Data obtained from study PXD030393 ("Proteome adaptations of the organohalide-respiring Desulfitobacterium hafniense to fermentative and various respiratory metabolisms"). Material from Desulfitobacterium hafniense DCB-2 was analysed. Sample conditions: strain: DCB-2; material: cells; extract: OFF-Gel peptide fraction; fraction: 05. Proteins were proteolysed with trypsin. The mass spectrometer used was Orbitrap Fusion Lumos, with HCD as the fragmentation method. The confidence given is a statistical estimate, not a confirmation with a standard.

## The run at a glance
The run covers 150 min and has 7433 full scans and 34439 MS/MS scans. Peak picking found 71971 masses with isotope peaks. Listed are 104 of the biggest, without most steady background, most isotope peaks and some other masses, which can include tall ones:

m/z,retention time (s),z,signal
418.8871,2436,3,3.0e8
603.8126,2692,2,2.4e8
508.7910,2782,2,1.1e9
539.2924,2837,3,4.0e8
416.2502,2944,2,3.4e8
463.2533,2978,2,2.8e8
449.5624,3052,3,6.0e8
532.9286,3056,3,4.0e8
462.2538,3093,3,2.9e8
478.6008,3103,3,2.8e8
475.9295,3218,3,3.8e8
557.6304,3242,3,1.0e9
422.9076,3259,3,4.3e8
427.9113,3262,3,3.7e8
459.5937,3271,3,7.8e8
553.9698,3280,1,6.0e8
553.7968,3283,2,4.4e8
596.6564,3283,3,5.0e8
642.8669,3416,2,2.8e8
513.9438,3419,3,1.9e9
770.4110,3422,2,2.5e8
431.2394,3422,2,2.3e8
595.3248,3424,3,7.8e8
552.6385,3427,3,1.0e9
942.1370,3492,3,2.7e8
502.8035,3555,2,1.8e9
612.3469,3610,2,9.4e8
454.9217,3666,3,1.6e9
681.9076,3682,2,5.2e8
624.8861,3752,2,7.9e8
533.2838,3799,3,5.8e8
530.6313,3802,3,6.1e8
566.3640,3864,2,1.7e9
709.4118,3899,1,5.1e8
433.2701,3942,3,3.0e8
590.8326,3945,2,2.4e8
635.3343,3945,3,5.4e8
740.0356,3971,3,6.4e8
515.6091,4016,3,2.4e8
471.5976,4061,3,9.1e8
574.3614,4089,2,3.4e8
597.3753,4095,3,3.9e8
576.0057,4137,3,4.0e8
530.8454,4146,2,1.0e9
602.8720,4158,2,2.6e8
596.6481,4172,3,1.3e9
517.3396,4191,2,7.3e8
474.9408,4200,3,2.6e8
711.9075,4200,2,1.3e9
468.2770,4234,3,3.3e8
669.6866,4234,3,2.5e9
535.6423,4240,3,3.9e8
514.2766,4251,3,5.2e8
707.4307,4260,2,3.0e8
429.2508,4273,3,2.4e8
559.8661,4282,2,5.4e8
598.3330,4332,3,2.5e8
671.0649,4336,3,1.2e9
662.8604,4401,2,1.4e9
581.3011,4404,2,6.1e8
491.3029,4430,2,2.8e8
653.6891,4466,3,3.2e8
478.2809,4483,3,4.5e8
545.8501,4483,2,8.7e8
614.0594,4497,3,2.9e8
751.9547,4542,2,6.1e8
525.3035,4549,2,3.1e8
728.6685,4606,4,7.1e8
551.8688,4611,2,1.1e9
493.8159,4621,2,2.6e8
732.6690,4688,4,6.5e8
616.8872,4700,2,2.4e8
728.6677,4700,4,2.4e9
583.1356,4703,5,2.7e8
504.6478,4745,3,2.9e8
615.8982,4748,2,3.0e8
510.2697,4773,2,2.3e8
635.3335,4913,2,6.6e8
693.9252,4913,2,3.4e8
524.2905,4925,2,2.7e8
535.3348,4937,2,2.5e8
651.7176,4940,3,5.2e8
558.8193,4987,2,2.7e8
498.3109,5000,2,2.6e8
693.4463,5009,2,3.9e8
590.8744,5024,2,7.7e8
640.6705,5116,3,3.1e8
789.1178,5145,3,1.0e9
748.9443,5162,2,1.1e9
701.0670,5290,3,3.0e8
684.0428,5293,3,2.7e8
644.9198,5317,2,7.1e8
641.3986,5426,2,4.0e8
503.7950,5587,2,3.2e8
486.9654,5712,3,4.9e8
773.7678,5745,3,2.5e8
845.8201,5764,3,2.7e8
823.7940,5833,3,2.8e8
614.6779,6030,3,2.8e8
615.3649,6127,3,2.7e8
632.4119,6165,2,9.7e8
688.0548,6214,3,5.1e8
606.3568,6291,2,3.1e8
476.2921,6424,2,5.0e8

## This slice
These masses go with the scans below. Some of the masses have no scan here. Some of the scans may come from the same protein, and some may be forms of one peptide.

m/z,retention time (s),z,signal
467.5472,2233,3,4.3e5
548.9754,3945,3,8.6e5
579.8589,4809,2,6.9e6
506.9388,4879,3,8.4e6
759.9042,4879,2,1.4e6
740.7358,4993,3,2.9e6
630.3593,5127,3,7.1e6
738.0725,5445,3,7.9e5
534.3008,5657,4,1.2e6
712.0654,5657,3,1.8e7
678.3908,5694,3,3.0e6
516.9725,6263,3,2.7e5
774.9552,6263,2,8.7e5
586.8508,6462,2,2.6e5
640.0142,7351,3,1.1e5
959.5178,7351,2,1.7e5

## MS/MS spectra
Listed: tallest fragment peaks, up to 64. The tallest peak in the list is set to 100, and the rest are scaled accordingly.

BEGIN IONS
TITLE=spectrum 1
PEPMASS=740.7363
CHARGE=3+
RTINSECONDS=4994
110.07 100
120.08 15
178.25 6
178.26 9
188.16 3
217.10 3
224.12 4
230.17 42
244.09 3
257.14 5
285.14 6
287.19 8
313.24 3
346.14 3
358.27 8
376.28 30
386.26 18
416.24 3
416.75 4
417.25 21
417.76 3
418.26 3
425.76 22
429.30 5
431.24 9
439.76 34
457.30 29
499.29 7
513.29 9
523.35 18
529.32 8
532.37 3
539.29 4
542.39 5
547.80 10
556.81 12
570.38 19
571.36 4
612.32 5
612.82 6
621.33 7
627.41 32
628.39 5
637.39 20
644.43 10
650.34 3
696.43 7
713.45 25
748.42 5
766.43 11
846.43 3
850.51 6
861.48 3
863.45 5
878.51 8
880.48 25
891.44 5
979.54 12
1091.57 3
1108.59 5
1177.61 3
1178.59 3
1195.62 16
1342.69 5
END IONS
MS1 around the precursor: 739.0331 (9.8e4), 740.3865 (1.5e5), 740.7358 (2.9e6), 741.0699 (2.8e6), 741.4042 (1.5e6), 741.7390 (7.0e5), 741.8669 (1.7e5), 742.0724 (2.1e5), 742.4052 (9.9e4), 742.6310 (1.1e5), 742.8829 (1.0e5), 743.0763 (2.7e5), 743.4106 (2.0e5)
Explained peaks:
ion	m/z
y(1) +K(tmt)	376.28
y(2) +F	523.35
y(3) +N	637.39
y(4) +E	766.43
y(5) +N	880.48
y(6) +V	979.54
y(7) +E	1108.59
y(8) +S	1195.62
y(9) +F	1342.69
b(1) +(tmt)-G	287.19
b(2) +V	386.26
b(3) +A	457.30
b(4) +L	570.38
b(5) +G	627.41
b(7) +NH	878.51
b(7) 2+	439.76
b(8) 2+ +F	513.29
b(9) 2+ +S	556.81
b(10) 2+ +E	621.33
y(4)-H2O	748.42
y(5)-NH3	863.45
y(7)-NH3	1091.57
y(8)-H2O	1177.61
y(8)-NH3	1178.59
b(7)-NH3	861.48
b(7)-NH3 2+	431.24
b(9)-H2O 2+	547.80
b(10)-H2O 2+	612.32
a(2)	358.27
a(3)	429.30
a(4)	542.39
a(7)	850.51
internal NE	244.09
internal HF-CO	257.14
internal HF	285.14
immonium H	110.07
immonium F	120.08
cleaved tag	230.17
b(10)-H2O 2+ isotope	612.82
Leading candidate: (tmt)-GVALGNHFSEVNENFK(tmt)
Certainty: 0.99
From: N-acetyl-gamma-glutamyl-phosphate reductase (argC, B8FW47)

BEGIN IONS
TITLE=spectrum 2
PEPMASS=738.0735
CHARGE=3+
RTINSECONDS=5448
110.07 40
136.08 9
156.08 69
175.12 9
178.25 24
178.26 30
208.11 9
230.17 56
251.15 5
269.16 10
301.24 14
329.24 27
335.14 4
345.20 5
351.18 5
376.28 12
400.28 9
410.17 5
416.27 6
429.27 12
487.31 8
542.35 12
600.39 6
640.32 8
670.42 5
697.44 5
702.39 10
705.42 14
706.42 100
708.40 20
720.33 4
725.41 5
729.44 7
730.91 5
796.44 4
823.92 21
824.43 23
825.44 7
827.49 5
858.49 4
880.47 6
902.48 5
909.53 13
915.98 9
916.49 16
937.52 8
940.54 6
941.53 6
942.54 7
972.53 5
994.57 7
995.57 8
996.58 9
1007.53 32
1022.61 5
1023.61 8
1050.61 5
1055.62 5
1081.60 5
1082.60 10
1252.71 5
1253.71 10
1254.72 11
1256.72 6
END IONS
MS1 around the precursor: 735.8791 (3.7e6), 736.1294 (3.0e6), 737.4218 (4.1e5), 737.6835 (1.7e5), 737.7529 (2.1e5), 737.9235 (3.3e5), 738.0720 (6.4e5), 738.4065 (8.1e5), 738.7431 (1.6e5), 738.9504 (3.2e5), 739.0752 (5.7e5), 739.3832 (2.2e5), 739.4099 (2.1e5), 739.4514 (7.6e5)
Explained peaks:
ion	m/z
y(1) +H	156.08
y(2) +L	269.16
b(1) +(tmt)-V	329.24
b(2) +A	400.28
b(3) +S	487.31
b(4) +I	600.39
b(5) +E	729.44
b(7) +YD	1007.53
b(13) 2+	823.92
b(14) 2+ +I	880.47
b(15) 2+ +A	915.98
b(16) 2+ +L	972.53
y(2)-H2O	251.15
a(1)	301.24
internal PNRSAN	640.32
immonium H	110.07
immonium Y	136.08
cleaved tag	230.17
b(13) 2+ isotope	824.43
b(15) 2+ isotope	916.49
Leading candidate: (tmt)-VASIEYDPNRSANIALLH
Certainty: 0.99
From: Large ribosomal subunit protein uL2 (rplB, B8G1W9)

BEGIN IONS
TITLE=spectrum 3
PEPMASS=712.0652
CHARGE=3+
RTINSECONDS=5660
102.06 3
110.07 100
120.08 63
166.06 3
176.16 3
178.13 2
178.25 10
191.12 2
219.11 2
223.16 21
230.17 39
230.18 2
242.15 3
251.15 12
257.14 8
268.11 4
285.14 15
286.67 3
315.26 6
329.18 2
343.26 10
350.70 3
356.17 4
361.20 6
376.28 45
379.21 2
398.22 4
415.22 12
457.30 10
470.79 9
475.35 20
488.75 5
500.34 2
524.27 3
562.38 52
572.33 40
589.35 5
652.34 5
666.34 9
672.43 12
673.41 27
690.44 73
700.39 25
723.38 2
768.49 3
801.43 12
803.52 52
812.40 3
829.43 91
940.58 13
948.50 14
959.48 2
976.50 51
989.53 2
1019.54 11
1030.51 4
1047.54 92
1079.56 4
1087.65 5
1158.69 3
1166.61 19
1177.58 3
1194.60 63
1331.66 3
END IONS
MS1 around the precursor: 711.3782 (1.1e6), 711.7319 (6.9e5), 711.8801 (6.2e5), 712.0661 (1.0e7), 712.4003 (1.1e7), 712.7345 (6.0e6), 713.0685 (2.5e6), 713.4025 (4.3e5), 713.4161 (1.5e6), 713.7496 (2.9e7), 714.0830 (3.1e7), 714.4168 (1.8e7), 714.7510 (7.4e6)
Explained peaks:
ion	m/z
y(1) +K(tmt)	376.28
y(2) +V	475.35
y(3) +S	562.38
y(4) +Q	690.44
y(5) +I	803.52
y(6) +H	940.58
y(6) 2+	470.79
y(7) +F	1087.65
y(8) +A	1158.69
b(1) +(tmt)-L	343.26
b(2) +N	457.30
b(3) +D	572.33
b(4) +Q	700.39
b(5) +E	829.43
b(6) +F	976.50
b(7) +A	1047.54
b(8) +F	1194.60
b(9) +H	1331.66
b(9) 2+	666.34
y(4)-H2O	672.43
y(4)-NH3	673.41
b(5)-NH3	812.40
b(6)-NH3	959.48
b(7)-NH3	1030.51
b(8)-NH3	1177.58
a(1)	315.26
a(5)	801.43
a(6)	948.50
a(7)	1019.54
a(8)	1166.61
internal FA-CO	191.12
internal FA	219.11
internal HI-CO	223.16
internal IQ	242.15
internal HI	251.15
internal FH-CO	257.14
internal FH	285.14
internal IQS	329.18
internal AFH	356.17
internal HIQ	379.21
internal FHI	398.22
immonium E	102.06
immonium H	110.07
immonium F	120.08
cleaved tag	230.17
Leading candidate: (tmt)-LNDQEFAFHIQSVK(tmt)
Certainty: 0.99
From: CheW protein (Dhaf_1611, B8FPD4)

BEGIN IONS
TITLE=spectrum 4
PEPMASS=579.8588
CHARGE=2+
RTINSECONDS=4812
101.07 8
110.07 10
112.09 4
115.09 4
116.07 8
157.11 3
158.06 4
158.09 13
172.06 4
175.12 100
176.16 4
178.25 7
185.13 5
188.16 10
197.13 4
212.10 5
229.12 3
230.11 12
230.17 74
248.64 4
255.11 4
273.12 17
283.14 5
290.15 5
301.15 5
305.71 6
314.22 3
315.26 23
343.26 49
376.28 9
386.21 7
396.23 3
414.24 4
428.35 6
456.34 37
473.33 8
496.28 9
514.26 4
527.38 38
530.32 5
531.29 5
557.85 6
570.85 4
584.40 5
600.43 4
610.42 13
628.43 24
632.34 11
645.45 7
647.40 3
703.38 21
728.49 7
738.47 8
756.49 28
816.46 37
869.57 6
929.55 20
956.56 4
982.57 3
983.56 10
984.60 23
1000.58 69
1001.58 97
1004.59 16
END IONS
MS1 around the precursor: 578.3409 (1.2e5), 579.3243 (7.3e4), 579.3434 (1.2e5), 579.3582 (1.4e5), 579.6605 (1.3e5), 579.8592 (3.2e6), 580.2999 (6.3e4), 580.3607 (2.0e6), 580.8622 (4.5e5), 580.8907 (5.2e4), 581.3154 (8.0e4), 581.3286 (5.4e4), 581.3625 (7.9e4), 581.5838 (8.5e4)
Explained peaks:
ion	m/z
y(1) +R	175.12
y(2) +D	290.15
y(4) +QL	531.29
y(5) +T	632.34
y(6) +A	703.38
y(7) +I	816.46
b(1) +(tmt)-L	343.26
b(2) +I	456.34
b(3) +A	527.38
b(4) +T	628.43
b(5) +Q	756.49
b(6) +L	869.57
b(7) +D	984.60
y(1)-H2O	157.11
y(1)-NH3	158.09
y(2)-NH3	273.12
y(3)-NH3	386.21
y(4)-NH3	514.26
b(4)-H2O	610.42
b(5)-H2O	738.47
a(1)	315.26
a(2)	428.35
a(4)	600.43
a(5)	728.49
prec-H2O 2+	570.85
internal IA	185.13
internal TQ-H2O	212.10
internal LD	229.12
internal TQ	230.11
internal ATQ-H2O	283.14
internal ATQ	301.15
internal IATQ	414.24
immonium Q	101.07
immonium R-NH3	112.09
cleaved tag	230.17
Leading candidate: (tmt)-LIATQLDR
Certainty: 0.99
From: Amidophosphoribosyltransferase (purF, B8FP02)

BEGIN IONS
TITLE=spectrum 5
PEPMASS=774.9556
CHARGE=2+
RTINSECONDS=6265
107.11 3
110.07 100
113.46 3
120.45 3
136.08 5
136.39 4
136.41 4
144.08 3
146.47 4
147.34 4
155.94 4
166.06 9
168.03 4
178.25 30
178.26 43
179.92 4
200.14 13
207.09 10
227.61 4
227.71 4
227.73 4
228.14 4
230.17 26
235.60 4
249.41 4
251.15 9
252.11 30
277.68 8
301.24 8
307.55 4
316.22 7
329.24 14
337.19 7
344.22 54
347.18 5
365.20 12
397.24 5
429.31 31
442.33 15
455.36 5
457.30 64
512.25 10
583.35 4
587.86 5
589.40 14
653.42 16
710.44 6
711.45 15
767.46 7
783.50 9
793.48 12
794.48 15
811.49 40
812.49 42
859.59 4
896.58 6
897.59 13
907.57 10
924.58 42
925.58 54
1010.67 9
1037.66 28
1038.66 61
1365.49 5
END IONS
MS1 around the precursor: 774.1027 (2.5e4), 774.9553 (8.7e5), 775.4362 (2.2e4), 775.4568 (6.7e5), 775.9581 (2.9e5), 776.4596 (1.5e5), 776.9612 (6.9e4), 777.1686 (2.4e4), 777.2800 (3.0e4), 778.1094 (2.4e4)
Explained peaks:
ion	m/z
y(4)	512.25
b(1) +(tmt)-N	344.22
b(2) +I	457.30
b(4) +PV	653.42
b(5) +G	710.44
b(6) +T	811.49
b(7) +L	924.58
b(8) +L	1037.66
b(9) 2+ +H	587.86
b(6)-H2O	793.48
a(1)	316.22
a(2)	429.31
a(6)	783.50
a(7)	896.58
internal NI-CO	200.14
internal NI	228.14
internal LH	251.15
internal HN	252.11
internal LHN	365.20
immonium H	110.07
cleaved tag	230.17
Leading candidate: (tmt)-NIPVGTLLHNIE
Certainty: 0.99
From: Large ribosomal subunit protein uL2 (rplB, B8G1W9)

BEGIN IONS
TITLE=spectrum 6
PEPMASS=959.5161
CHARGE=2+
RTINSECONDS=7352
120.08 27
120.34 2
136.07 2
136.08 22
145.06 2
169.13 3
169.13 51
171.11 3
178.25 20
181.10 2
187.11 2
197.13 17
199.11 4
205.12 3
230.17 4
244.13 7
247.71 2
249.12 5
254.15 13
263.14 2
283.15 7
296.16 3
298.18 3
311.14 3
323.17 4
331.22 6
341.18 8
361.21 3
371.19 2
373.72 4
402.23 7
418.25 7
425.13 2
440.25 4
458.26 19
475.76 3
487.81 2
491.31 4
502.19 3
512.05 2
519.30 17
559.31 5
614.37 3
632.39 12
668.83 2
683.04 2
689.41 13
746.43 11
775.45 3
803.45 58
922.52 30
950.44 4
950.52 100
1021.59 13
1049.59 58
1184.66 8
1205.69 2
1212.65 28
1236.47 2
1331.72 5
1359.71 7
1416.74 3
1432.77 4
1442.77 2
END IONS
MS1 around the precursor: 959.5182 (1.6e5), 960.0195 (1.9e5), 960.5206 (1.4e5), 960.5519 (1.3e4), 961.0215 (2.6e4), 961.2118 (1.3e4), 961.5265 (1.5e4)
Explained peaks:
ion	m/z
y(2) +SV	205.12
y(4) +VG	361.21
y(5) +P	458.26
y(6) +T	559.31
b(1) +(tmt)-T	331.22
b(2) +S	418.25
b(3) +T	519.30
b(4) +L	632.39
b(5) +G	689.41
b(6) +G	746.43
b(7) +G	803.45
b(8) +F	950.52
b(9) +V	1049.59
b(10) +Y	1212.65
b(11) +F	1359.71
y(2)-H2O	187.11
y(3)-H2O	244.13
y(5)-H2O	440.25
b(4)-H2O	614.37
a(3)	491.31
a(7)	775.45
a(8)	922.52
a(9)	1021.59
a(10)	1184.66
a(11)	1331.72
internal GS	145.06
internal PV-CO	169.13
internal LG	171.11
internal TP-H2O	181.10
internal PV	197.13
internal TP	199.11
internal FT	249.12
internal PVG	254.15
internal VY	263.14
internal YF-CO	283.15
internal TPV	298.18
internal YF	311.14
internal PVGS	341.18
immonium F	120.08
immonium Y	136.08
cleaved tag	230.17
Leading candidate: (tmt)-TSTLGGGFVYFTPVGSV
Certainty: 0.99
From: Peptidase C39-like domain-containing protein (Dhaf_4029, B8FT23)

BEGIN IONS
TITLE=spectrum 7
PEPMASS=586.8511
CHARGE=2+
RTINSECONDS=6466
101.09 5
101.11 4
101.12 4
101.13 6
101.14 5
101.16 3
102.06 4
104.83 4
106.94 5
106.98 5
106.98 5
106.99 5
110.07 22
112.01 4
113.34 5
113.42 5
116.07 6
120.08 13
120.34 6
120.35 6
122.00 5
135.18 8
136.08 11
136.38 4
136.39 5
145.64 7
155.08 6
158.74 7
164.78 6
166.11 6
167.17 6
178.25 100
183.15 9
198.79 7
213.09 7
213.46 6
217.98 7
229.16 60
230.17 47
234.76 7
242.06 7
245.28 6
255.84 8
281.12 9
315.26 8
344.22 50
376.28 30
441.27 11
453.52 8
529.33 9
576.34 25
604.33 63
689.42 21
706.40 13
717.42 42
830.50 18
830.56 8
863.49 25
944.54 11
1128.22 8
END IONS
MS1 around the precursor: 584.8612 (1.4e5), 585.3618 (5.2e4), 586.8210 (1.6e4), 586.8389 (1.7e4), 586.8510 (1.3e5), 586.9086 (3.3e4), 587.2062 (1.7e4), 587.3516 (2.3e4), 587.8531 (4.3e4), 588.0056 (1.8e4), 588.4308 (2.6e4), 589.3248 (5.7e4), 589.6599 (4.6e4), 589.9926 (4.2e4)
Explained peaks:
ion	m/z
y(2) +PL	229.16
b(1) +(tmt)-N	344.22
b(2) +P	441.27
b(3) +Y	604.33
b(4) +I	717.42
b(5) +I	830.50
b(6) +N	944.54
a(3)	576.34
a(4)	689.42
immonium Y	136.08
cleaved tag	230.17
Leading candidate: (tmt)-NPYIINPL
Certainty: 0.98
From: Arylsulfotransferase (Dhaf_0171, B8FZF6)

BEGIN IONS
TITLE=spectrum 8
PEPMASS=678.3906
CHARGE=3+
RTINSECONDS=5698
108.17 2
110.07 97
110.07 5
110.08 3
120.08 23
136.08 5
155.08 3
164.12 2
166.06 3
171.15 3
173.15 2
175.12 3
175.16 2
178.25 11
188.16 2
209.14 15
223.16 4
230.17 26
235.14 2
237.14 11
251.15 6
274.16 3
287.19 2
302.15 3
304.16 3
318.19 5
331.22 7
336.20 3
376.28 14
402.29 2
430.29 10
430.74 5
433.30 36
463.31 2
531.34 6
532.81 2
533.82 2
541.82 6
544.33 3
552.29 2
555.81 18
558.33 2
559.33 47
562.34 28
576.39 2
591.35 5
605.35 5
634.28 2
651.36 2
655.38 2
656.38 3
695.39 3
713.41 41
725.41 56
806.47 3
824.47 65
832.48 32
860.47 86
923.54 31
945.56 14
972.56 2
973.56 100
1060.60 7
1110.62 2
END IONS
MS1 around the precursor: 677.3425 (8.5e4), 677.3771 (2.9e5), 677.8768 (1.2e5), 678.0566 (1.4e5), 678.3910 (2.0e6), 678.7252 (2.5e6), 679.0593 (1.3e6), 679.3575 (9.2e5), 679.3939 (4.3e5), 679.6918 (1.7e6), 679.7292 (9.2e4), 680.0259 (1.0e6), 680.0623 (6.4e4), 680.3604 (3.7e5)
Explained peaks:
ion	m/z
y(1) +K(tmt)	376.28
y(2) +G	433.30
y(3) +E	562.34
y(4) +Y	725.41
y(5) +V	824.47
y(6) +V	923.54
y(7) +H	1060.60
b(1) +(tmt)-T	331.22
b(2) +V	430.29
b(3) +E	559.33
b(4) +P	656.38
b(5) +G	713.41
b(6) +F	860.47
b(7) +L	973.56
b(8) +H	1110.62
b(8) 2+	555.81
b(9) 2+ +V	605.35
y(3)-H2O	544.33
y(5)-H2O	806.47
b(5)-H2O	695.39
a(2)	402.29
a(3)	531.34
a(6)	832.48
a(7)	945.56
internal PG	155.08
internal HV-CO	209.14
internal LH-CO	223.16
internal HV	237.14
internal LH	251.15
internal PGF	302.15
internal HVV	336.20
internal PGFLH	552.29
internal PGFLHV	651.36
immonium H	110.07
immonium F	120.08
immonium Y	136.08
cleaved tag	230.17
Leading candidate: (tmt)-TVEPGFLHVVYEGK(tmt)
Certainty: 0.99
From: Uroporphyrinogen decarboxylase (URO-D) domain-containing protein (Dhaf_1828, B8FQI1)

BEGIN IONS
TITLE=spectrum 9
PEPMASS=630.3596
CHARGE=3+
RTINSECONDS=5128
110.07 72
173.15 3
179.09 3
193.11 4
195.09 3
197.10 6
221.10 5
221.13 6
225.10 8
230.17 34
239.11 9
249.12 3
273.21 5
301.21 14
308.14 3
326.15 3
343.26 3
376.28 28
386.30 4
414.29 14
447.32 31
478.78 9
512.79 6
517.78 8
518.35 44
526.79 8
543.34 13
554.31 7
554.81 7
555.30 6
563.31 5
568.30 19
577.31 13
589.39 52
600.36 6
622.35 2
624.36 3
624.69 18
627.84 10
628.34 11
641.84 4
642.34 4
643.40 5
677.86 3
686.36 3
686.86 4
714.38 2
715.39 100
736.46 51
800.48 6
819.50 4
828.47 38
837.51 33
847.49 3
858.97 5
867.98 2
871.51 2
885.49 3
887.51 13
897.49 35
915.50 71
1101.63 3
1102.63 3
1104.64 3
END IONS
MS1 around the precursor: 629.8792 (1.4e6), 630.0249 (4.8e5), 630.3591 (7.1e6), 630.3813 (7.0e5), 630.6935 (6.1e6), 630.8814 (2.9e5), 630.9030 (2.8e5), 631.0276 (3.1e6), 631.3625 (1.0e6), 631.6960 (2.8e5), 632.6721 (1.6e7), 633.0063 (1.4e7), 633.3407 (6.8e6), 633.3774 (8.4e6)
Explained peaks:
ion	m/z
y(1) +K(tmt)	376.28
y(2) +A	447.32
y(3) +A	518.35
y(4) +A	589.39
y(5) +F	736.46
y(6) +T	837.51
b(1) +(tmt)-A	301.21
b(2) +I	414.29
b(3) +E	543.34
b(4) +G	600.36
b(5) +D	715.39
b(6) +L	828.47
b(7) +S	915.50
b(8) 2+ +H	526.79
b(9) 2+ +T	577.31
b(11) 2+ +FA	686.36
y(6)-H2O	819.50
y(7)-H2O 2+	478.78
b(7)-H2O	897.49
b(8)-H2O 2+	517.78
b(9)-H2O 2+	568.30
b(10)-H2O 2+	641.84
a(1)	273.21
a(2)	386.30
a(6)	800.48
a(7)	887.51
prec-H2O 3+	624.36
prec-NH3 3+	624.69
internal SH-CO	197.10
internal HT-H2O	221.10
internal TF-CO	221.13
internal SH	225.10
internal HT	239.11
internal TF	249.12
internal SHT-H2O	308.14
internal SHT	326.15
immonium H	110.07
cleaved tag	230.17
b(10)-H2O 2+ isotope	642.34
b(11) 2+ isotope	686.86
Leading candidate: (tmt)-AIEGDLSHTFAAAK(tmt)
Certainty: 0.99
From: Arylsulfotransferase (Dhaf_0171, B8FZF6)

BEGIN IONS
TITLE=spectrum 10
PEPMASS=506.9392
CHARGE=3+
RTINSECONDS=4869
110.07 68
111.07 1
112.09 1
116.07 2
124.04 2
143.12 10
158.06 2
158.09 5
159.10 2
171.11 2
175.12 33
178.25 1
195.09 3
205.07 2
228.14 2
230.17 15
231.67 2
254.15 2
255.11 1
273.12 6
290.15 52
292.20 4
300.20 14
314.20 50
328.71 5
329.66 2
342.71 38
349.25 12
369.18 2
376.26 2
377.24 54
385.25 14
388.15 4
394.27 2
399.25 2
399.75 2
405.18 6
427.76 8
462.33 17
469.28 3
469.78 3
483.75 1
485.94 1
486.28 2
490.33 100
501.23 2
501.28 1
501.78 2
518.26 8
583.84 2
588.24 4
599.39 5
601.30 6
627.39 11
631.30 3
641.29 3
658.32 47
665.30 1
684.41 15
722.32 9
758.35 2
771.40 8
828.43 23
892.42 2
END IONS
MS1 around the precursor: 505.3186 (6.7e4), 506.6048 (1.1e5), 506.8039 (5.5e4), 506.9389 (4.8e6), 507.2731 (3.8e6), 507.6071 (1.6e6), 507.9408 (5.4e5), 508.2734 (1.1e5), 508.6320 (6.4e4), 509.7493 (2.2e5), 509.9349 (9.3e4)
Explained peaks:
ion	m/z
y(1) +R	175.12
y(2) +D	290.15
y(3) +D	405.18
y(4) +L	518.26
y(5) +M(ox)	665.30
y(6) +G	722.32
y(8) +GI	892.42
b(1) +(tmt)-F	377.24
b(2) +I	490.33
b(3) +H	627.39
b(3) 2+	314.20
b(4) +G	684.41
b(4) 2+	342.71
b(5) 2+ +I	399.25
b(6) 2+ +G	427.76
b(7) 2+ +M(ox)	501.28
y(1)-NH3	158.09
y(2)-NH3	273.12
y(3)-NH3	388.15
y(4)-NH3	501.23
y(5)-CH4SO	601.30
y(6)-CH4SO	658.32
y(7)-CH4SO	771.40
y(8)-CH4SO	828.43
a(1)	349.25
a(2)	462.33
a(3)	599.39
internal GI-CO	143.12
internal GI	171.11
internal HG	195.09
internal GM(ox)	205.07
internal GIG	228.14
immonium H	110.07
immonium R-NH3	112.09
cleaved tag	230.17
b(7) 2+ isotope	501.78
Leading candidate: (tmt)-FIHGIGM(ox)LDDR
Certainty: 0.99
From: CheW protein (Dhaf_1611, B8FPD4)

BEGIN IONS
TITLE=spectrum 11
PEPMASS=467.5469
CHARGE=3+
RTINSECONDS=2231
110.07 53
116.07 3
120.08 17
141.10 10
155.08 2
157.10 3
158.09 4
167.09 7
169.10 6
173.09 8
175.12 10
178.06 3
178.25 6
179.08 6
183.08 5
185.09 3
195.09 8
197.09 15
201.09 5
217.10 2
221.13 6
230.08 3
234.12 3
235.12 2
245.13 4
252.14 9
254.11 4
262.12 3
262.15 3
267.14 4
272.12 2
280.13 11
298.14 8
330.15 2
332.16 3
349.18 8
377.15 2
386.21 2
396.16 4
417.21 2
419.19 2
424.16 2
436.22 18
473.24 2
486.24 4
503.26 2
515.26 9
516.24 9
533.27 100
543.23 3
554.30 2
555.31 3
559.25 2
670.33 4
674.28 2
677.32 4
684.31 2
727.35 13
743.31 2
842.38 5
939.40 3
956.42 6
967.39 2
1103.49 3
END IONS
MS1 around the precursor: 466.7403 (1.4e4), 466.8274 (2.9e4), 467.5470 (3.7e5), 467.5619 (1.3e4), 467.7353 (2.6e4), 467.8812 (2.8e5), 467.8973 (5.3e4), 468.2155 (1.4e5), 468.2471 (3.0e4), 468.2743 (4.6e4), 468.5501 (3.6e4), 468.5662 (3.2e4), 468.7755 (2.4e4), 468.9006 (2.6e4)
Explained peaks: -
Leading candidate: unidentified

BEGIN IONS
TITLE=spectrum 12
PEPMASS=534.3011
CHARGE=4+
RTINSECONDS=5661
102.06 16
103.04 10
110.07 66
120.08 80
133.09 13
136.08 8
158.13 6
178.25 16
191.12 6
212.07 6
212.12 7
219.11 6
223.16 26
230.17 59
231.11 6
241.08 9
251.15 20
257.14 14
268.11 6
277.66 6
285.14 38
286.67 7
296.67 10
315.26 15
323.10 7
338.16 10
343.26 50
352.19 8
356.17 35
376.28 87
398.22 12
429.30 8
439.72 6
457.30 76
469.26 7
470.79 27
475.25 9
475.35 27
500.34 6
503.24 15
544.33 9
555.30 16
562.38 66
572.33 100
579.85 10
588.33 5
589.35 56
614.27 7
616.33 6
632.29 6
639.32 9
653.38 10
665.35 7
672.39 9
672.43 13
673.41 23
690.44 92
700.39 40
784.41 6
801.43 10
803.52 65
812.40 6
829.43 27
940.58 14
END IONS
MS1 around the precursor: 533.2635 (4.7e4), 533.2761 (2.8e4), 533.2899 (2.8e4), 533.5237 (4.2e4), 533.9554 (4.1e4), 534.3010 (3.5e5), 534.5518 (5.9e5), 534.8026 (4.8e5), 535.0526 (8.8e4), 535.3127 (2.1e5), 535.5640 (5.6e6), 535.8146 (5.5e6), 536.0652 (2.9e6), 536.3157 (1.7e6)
Same neutral mass as scan 3, at another charge and at about the same time. Shared peaks include that scan's b(5), y(1), y(2), y(3), y(4), y(5), y(6) and y(6) 2+.
Explained peaks:
ion	m/z
y(1) +K(tmt)	376.28
y(2) +V	475.35
y(3) +S	562.38
y(4) +Q	690.44
y(5) +I	803.52
y(6) +H	940.58
y(6) 2+	470.79
y(7) 2+ +F	544.33
y(8) 2+ +A	579.85
y(9) 2+ +F	653.38
b(1) +(tmt)-L	343.26
b(2) +N	457.30
b(3) +D	572.33
b(4) +Q	700.39
b(5) +E	829.43
y(4)-H2O	672.43
y(4)-NH3	673.41
b(3)-NH3	555.30
b(5)-NH3	812.40
a(1)	315.26
a(2)	429.30
a(4)	672.39
a(5)	801.43
internal FA-CO	191.12
internal FA	219.11
internal HI-CO	223.16
internal HI	251.15
internal FH-CO	257.14
internal FH	285.14
internal AFH	356.17
internal FHI	398.22
internal AFHI	469.26
internal FAFH	503.24
immonium E	102.06
immonium H	110.07
immonium F	120.08
cleaved tag	230.17
Leading candidate: (tmt)-LNDQEFAFHIQSVK(tmt)
Certainty: 0.99
From: CheW protein (Dhaf_1611, B8FPD4)

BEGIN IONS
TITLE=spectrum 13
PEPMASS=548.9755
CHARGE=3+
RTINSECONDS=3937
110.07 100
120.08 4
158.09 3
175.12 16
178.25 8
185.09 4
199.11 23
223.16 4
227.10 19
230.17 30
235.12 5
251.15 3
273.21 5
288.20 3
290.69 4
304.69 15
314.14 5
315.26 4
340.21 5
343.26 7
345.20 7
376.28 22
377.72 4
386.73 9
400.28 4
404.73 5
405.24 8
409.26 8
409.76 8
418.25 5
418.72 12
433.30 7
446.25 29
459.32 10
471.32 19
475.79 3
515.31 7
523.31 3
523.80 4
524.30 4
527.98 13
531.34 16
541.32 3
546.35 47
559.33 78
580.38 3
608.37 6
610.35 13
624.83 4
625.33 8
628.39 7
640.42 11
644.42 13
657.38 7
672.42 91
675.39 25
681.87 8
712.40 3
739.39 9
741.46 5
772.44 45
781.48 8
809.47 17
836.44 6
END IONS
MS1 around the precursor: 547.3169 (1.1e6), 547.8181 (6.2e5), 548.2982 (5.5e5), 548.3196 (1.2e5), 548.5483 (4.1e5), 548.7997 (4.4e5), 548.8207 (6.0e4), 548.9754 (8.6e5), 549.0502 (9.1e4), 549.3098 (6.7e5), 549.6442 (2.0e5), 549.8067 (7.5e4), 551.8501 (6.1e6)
Explained peaks:
ion	m/z
y(1) +K(tmt)	376.28
y(2) +M(ox)	523.31
y(3) +S	610.35
y(4) +E	739.39
y(5) +P	836.44
y(5) 2+	418.72
b(1) +(tmt)-D	345.20
b(2) +T	446.25
b(3) +L	559.33
b(4) +I	672.42
b(5) +H	809.47
b(5) 2+	405.24
y(2)-CH4SO	459.32
y(3)-CH4SO	546.35
y(4)-CH4SO	675.39
y(5)-CH4SO	772.44
y(5)-CH4SO 2+	386.73
b(3)-H2O	541.32
a(2)	418.25
a(3)	531.34
a(4)	644.42
a(5)	781.48
internal PE-CO	199.11
internal IH-CO	223.16
internal PE	227.10
internal HP	235.12
internal IH	251.15
internal PES	314.14
immonium H	110.07
cleaved tag	230.17
Leading candidate: (tmt)-DTLIHPESM(ox)K(tmt)
Certainty: 0.99
From: Uncharacterized protein (Dhaf_0819, B8FWZ6)

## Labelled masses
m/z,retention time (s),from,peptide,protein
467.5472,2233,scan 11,unknown,-
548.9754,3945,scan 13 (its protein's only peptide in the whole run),(tmt)-DTLIHPESM(ox)K(tmt),Uncharacterized protein (B8FWZ6) (rests on one peptide)
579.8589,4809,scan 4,(tmt)-LIATQLDR,purF
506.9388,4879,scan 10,(tmt)-FIHGIGM(ox)LDDR,CheW protein (B8FPD4)
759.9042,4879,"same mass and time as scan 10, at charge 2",(tmt)-FIHGIGM(ox)LDDR,CheW protein (B8FPD4)
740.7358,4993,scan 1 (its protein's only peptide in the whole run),(tmt)-GVALGNHFSEVNENFK(tmt),argC (rests on one peptide)
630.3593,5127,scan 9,(tmt)-AIEGDLSHTFAAAK(tmt),Arylsulfotransferase (B8FZF6)
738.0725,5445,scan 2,(tmt)-VASIEYDPNRSANIALLH,rplB
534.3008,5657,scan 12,(tmt)-LNDQEFAFHIQSVK(tmt),CheW protein (B8FPD4)
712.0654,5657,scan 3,(tmt)-LNDQEFAFHIQSVK(tmt),CheW protein (B8FPD4)
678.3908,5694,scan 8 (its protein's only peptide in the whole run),(tmt)-TVEPGFLHVVYEGK(tmt),Uroporphyrinogen decarboxylase (URO-D) domain-containing protein (B8FQI1) (rests on one peptide)
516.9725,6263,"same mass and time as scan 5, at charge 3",(tmt)-NIPVGTLLHNIE,rplB
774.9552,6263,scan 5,(tmt)-NIPVGTLLHNIE,rplB
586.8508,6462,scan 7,(tmt)-NPYIINPL,Arylsulfotransferase (B8FZF6)
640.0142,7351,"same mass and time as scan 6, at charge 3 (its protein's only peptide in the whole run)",(tmt)-TSTLGGGFVYFTPVGSV,Peptidase C39-like domain-containing protein (B8FT23) (rests on one peptide)
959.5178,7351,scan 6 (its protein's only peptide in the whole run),(tmt)-TSTLGGGFVYFTPVGSV,Peptidase C39-like domain-containing protein (B8FT23) (rests on one peptide)

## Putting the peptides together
- Scans 2 and 5: 2 peptides of Large ribosomal subunit protein uL2 (rplB, B8G1W9). These scans cover residues 78-95 and 134-145 of its 276 residues.
- Scans 3, 10 and 12: 2 peptides of CheW protein (Dhaf_1611, B8FPD4). These scans cover residues 8-21 and 113-123 of its 141 residues.
- Scans 7 and 9: 2 peptides of Arylsulfotransferase (Dhaf_0171, B8FZF6). These scans cover residues 41-48 and 70-83 of its 626 residues.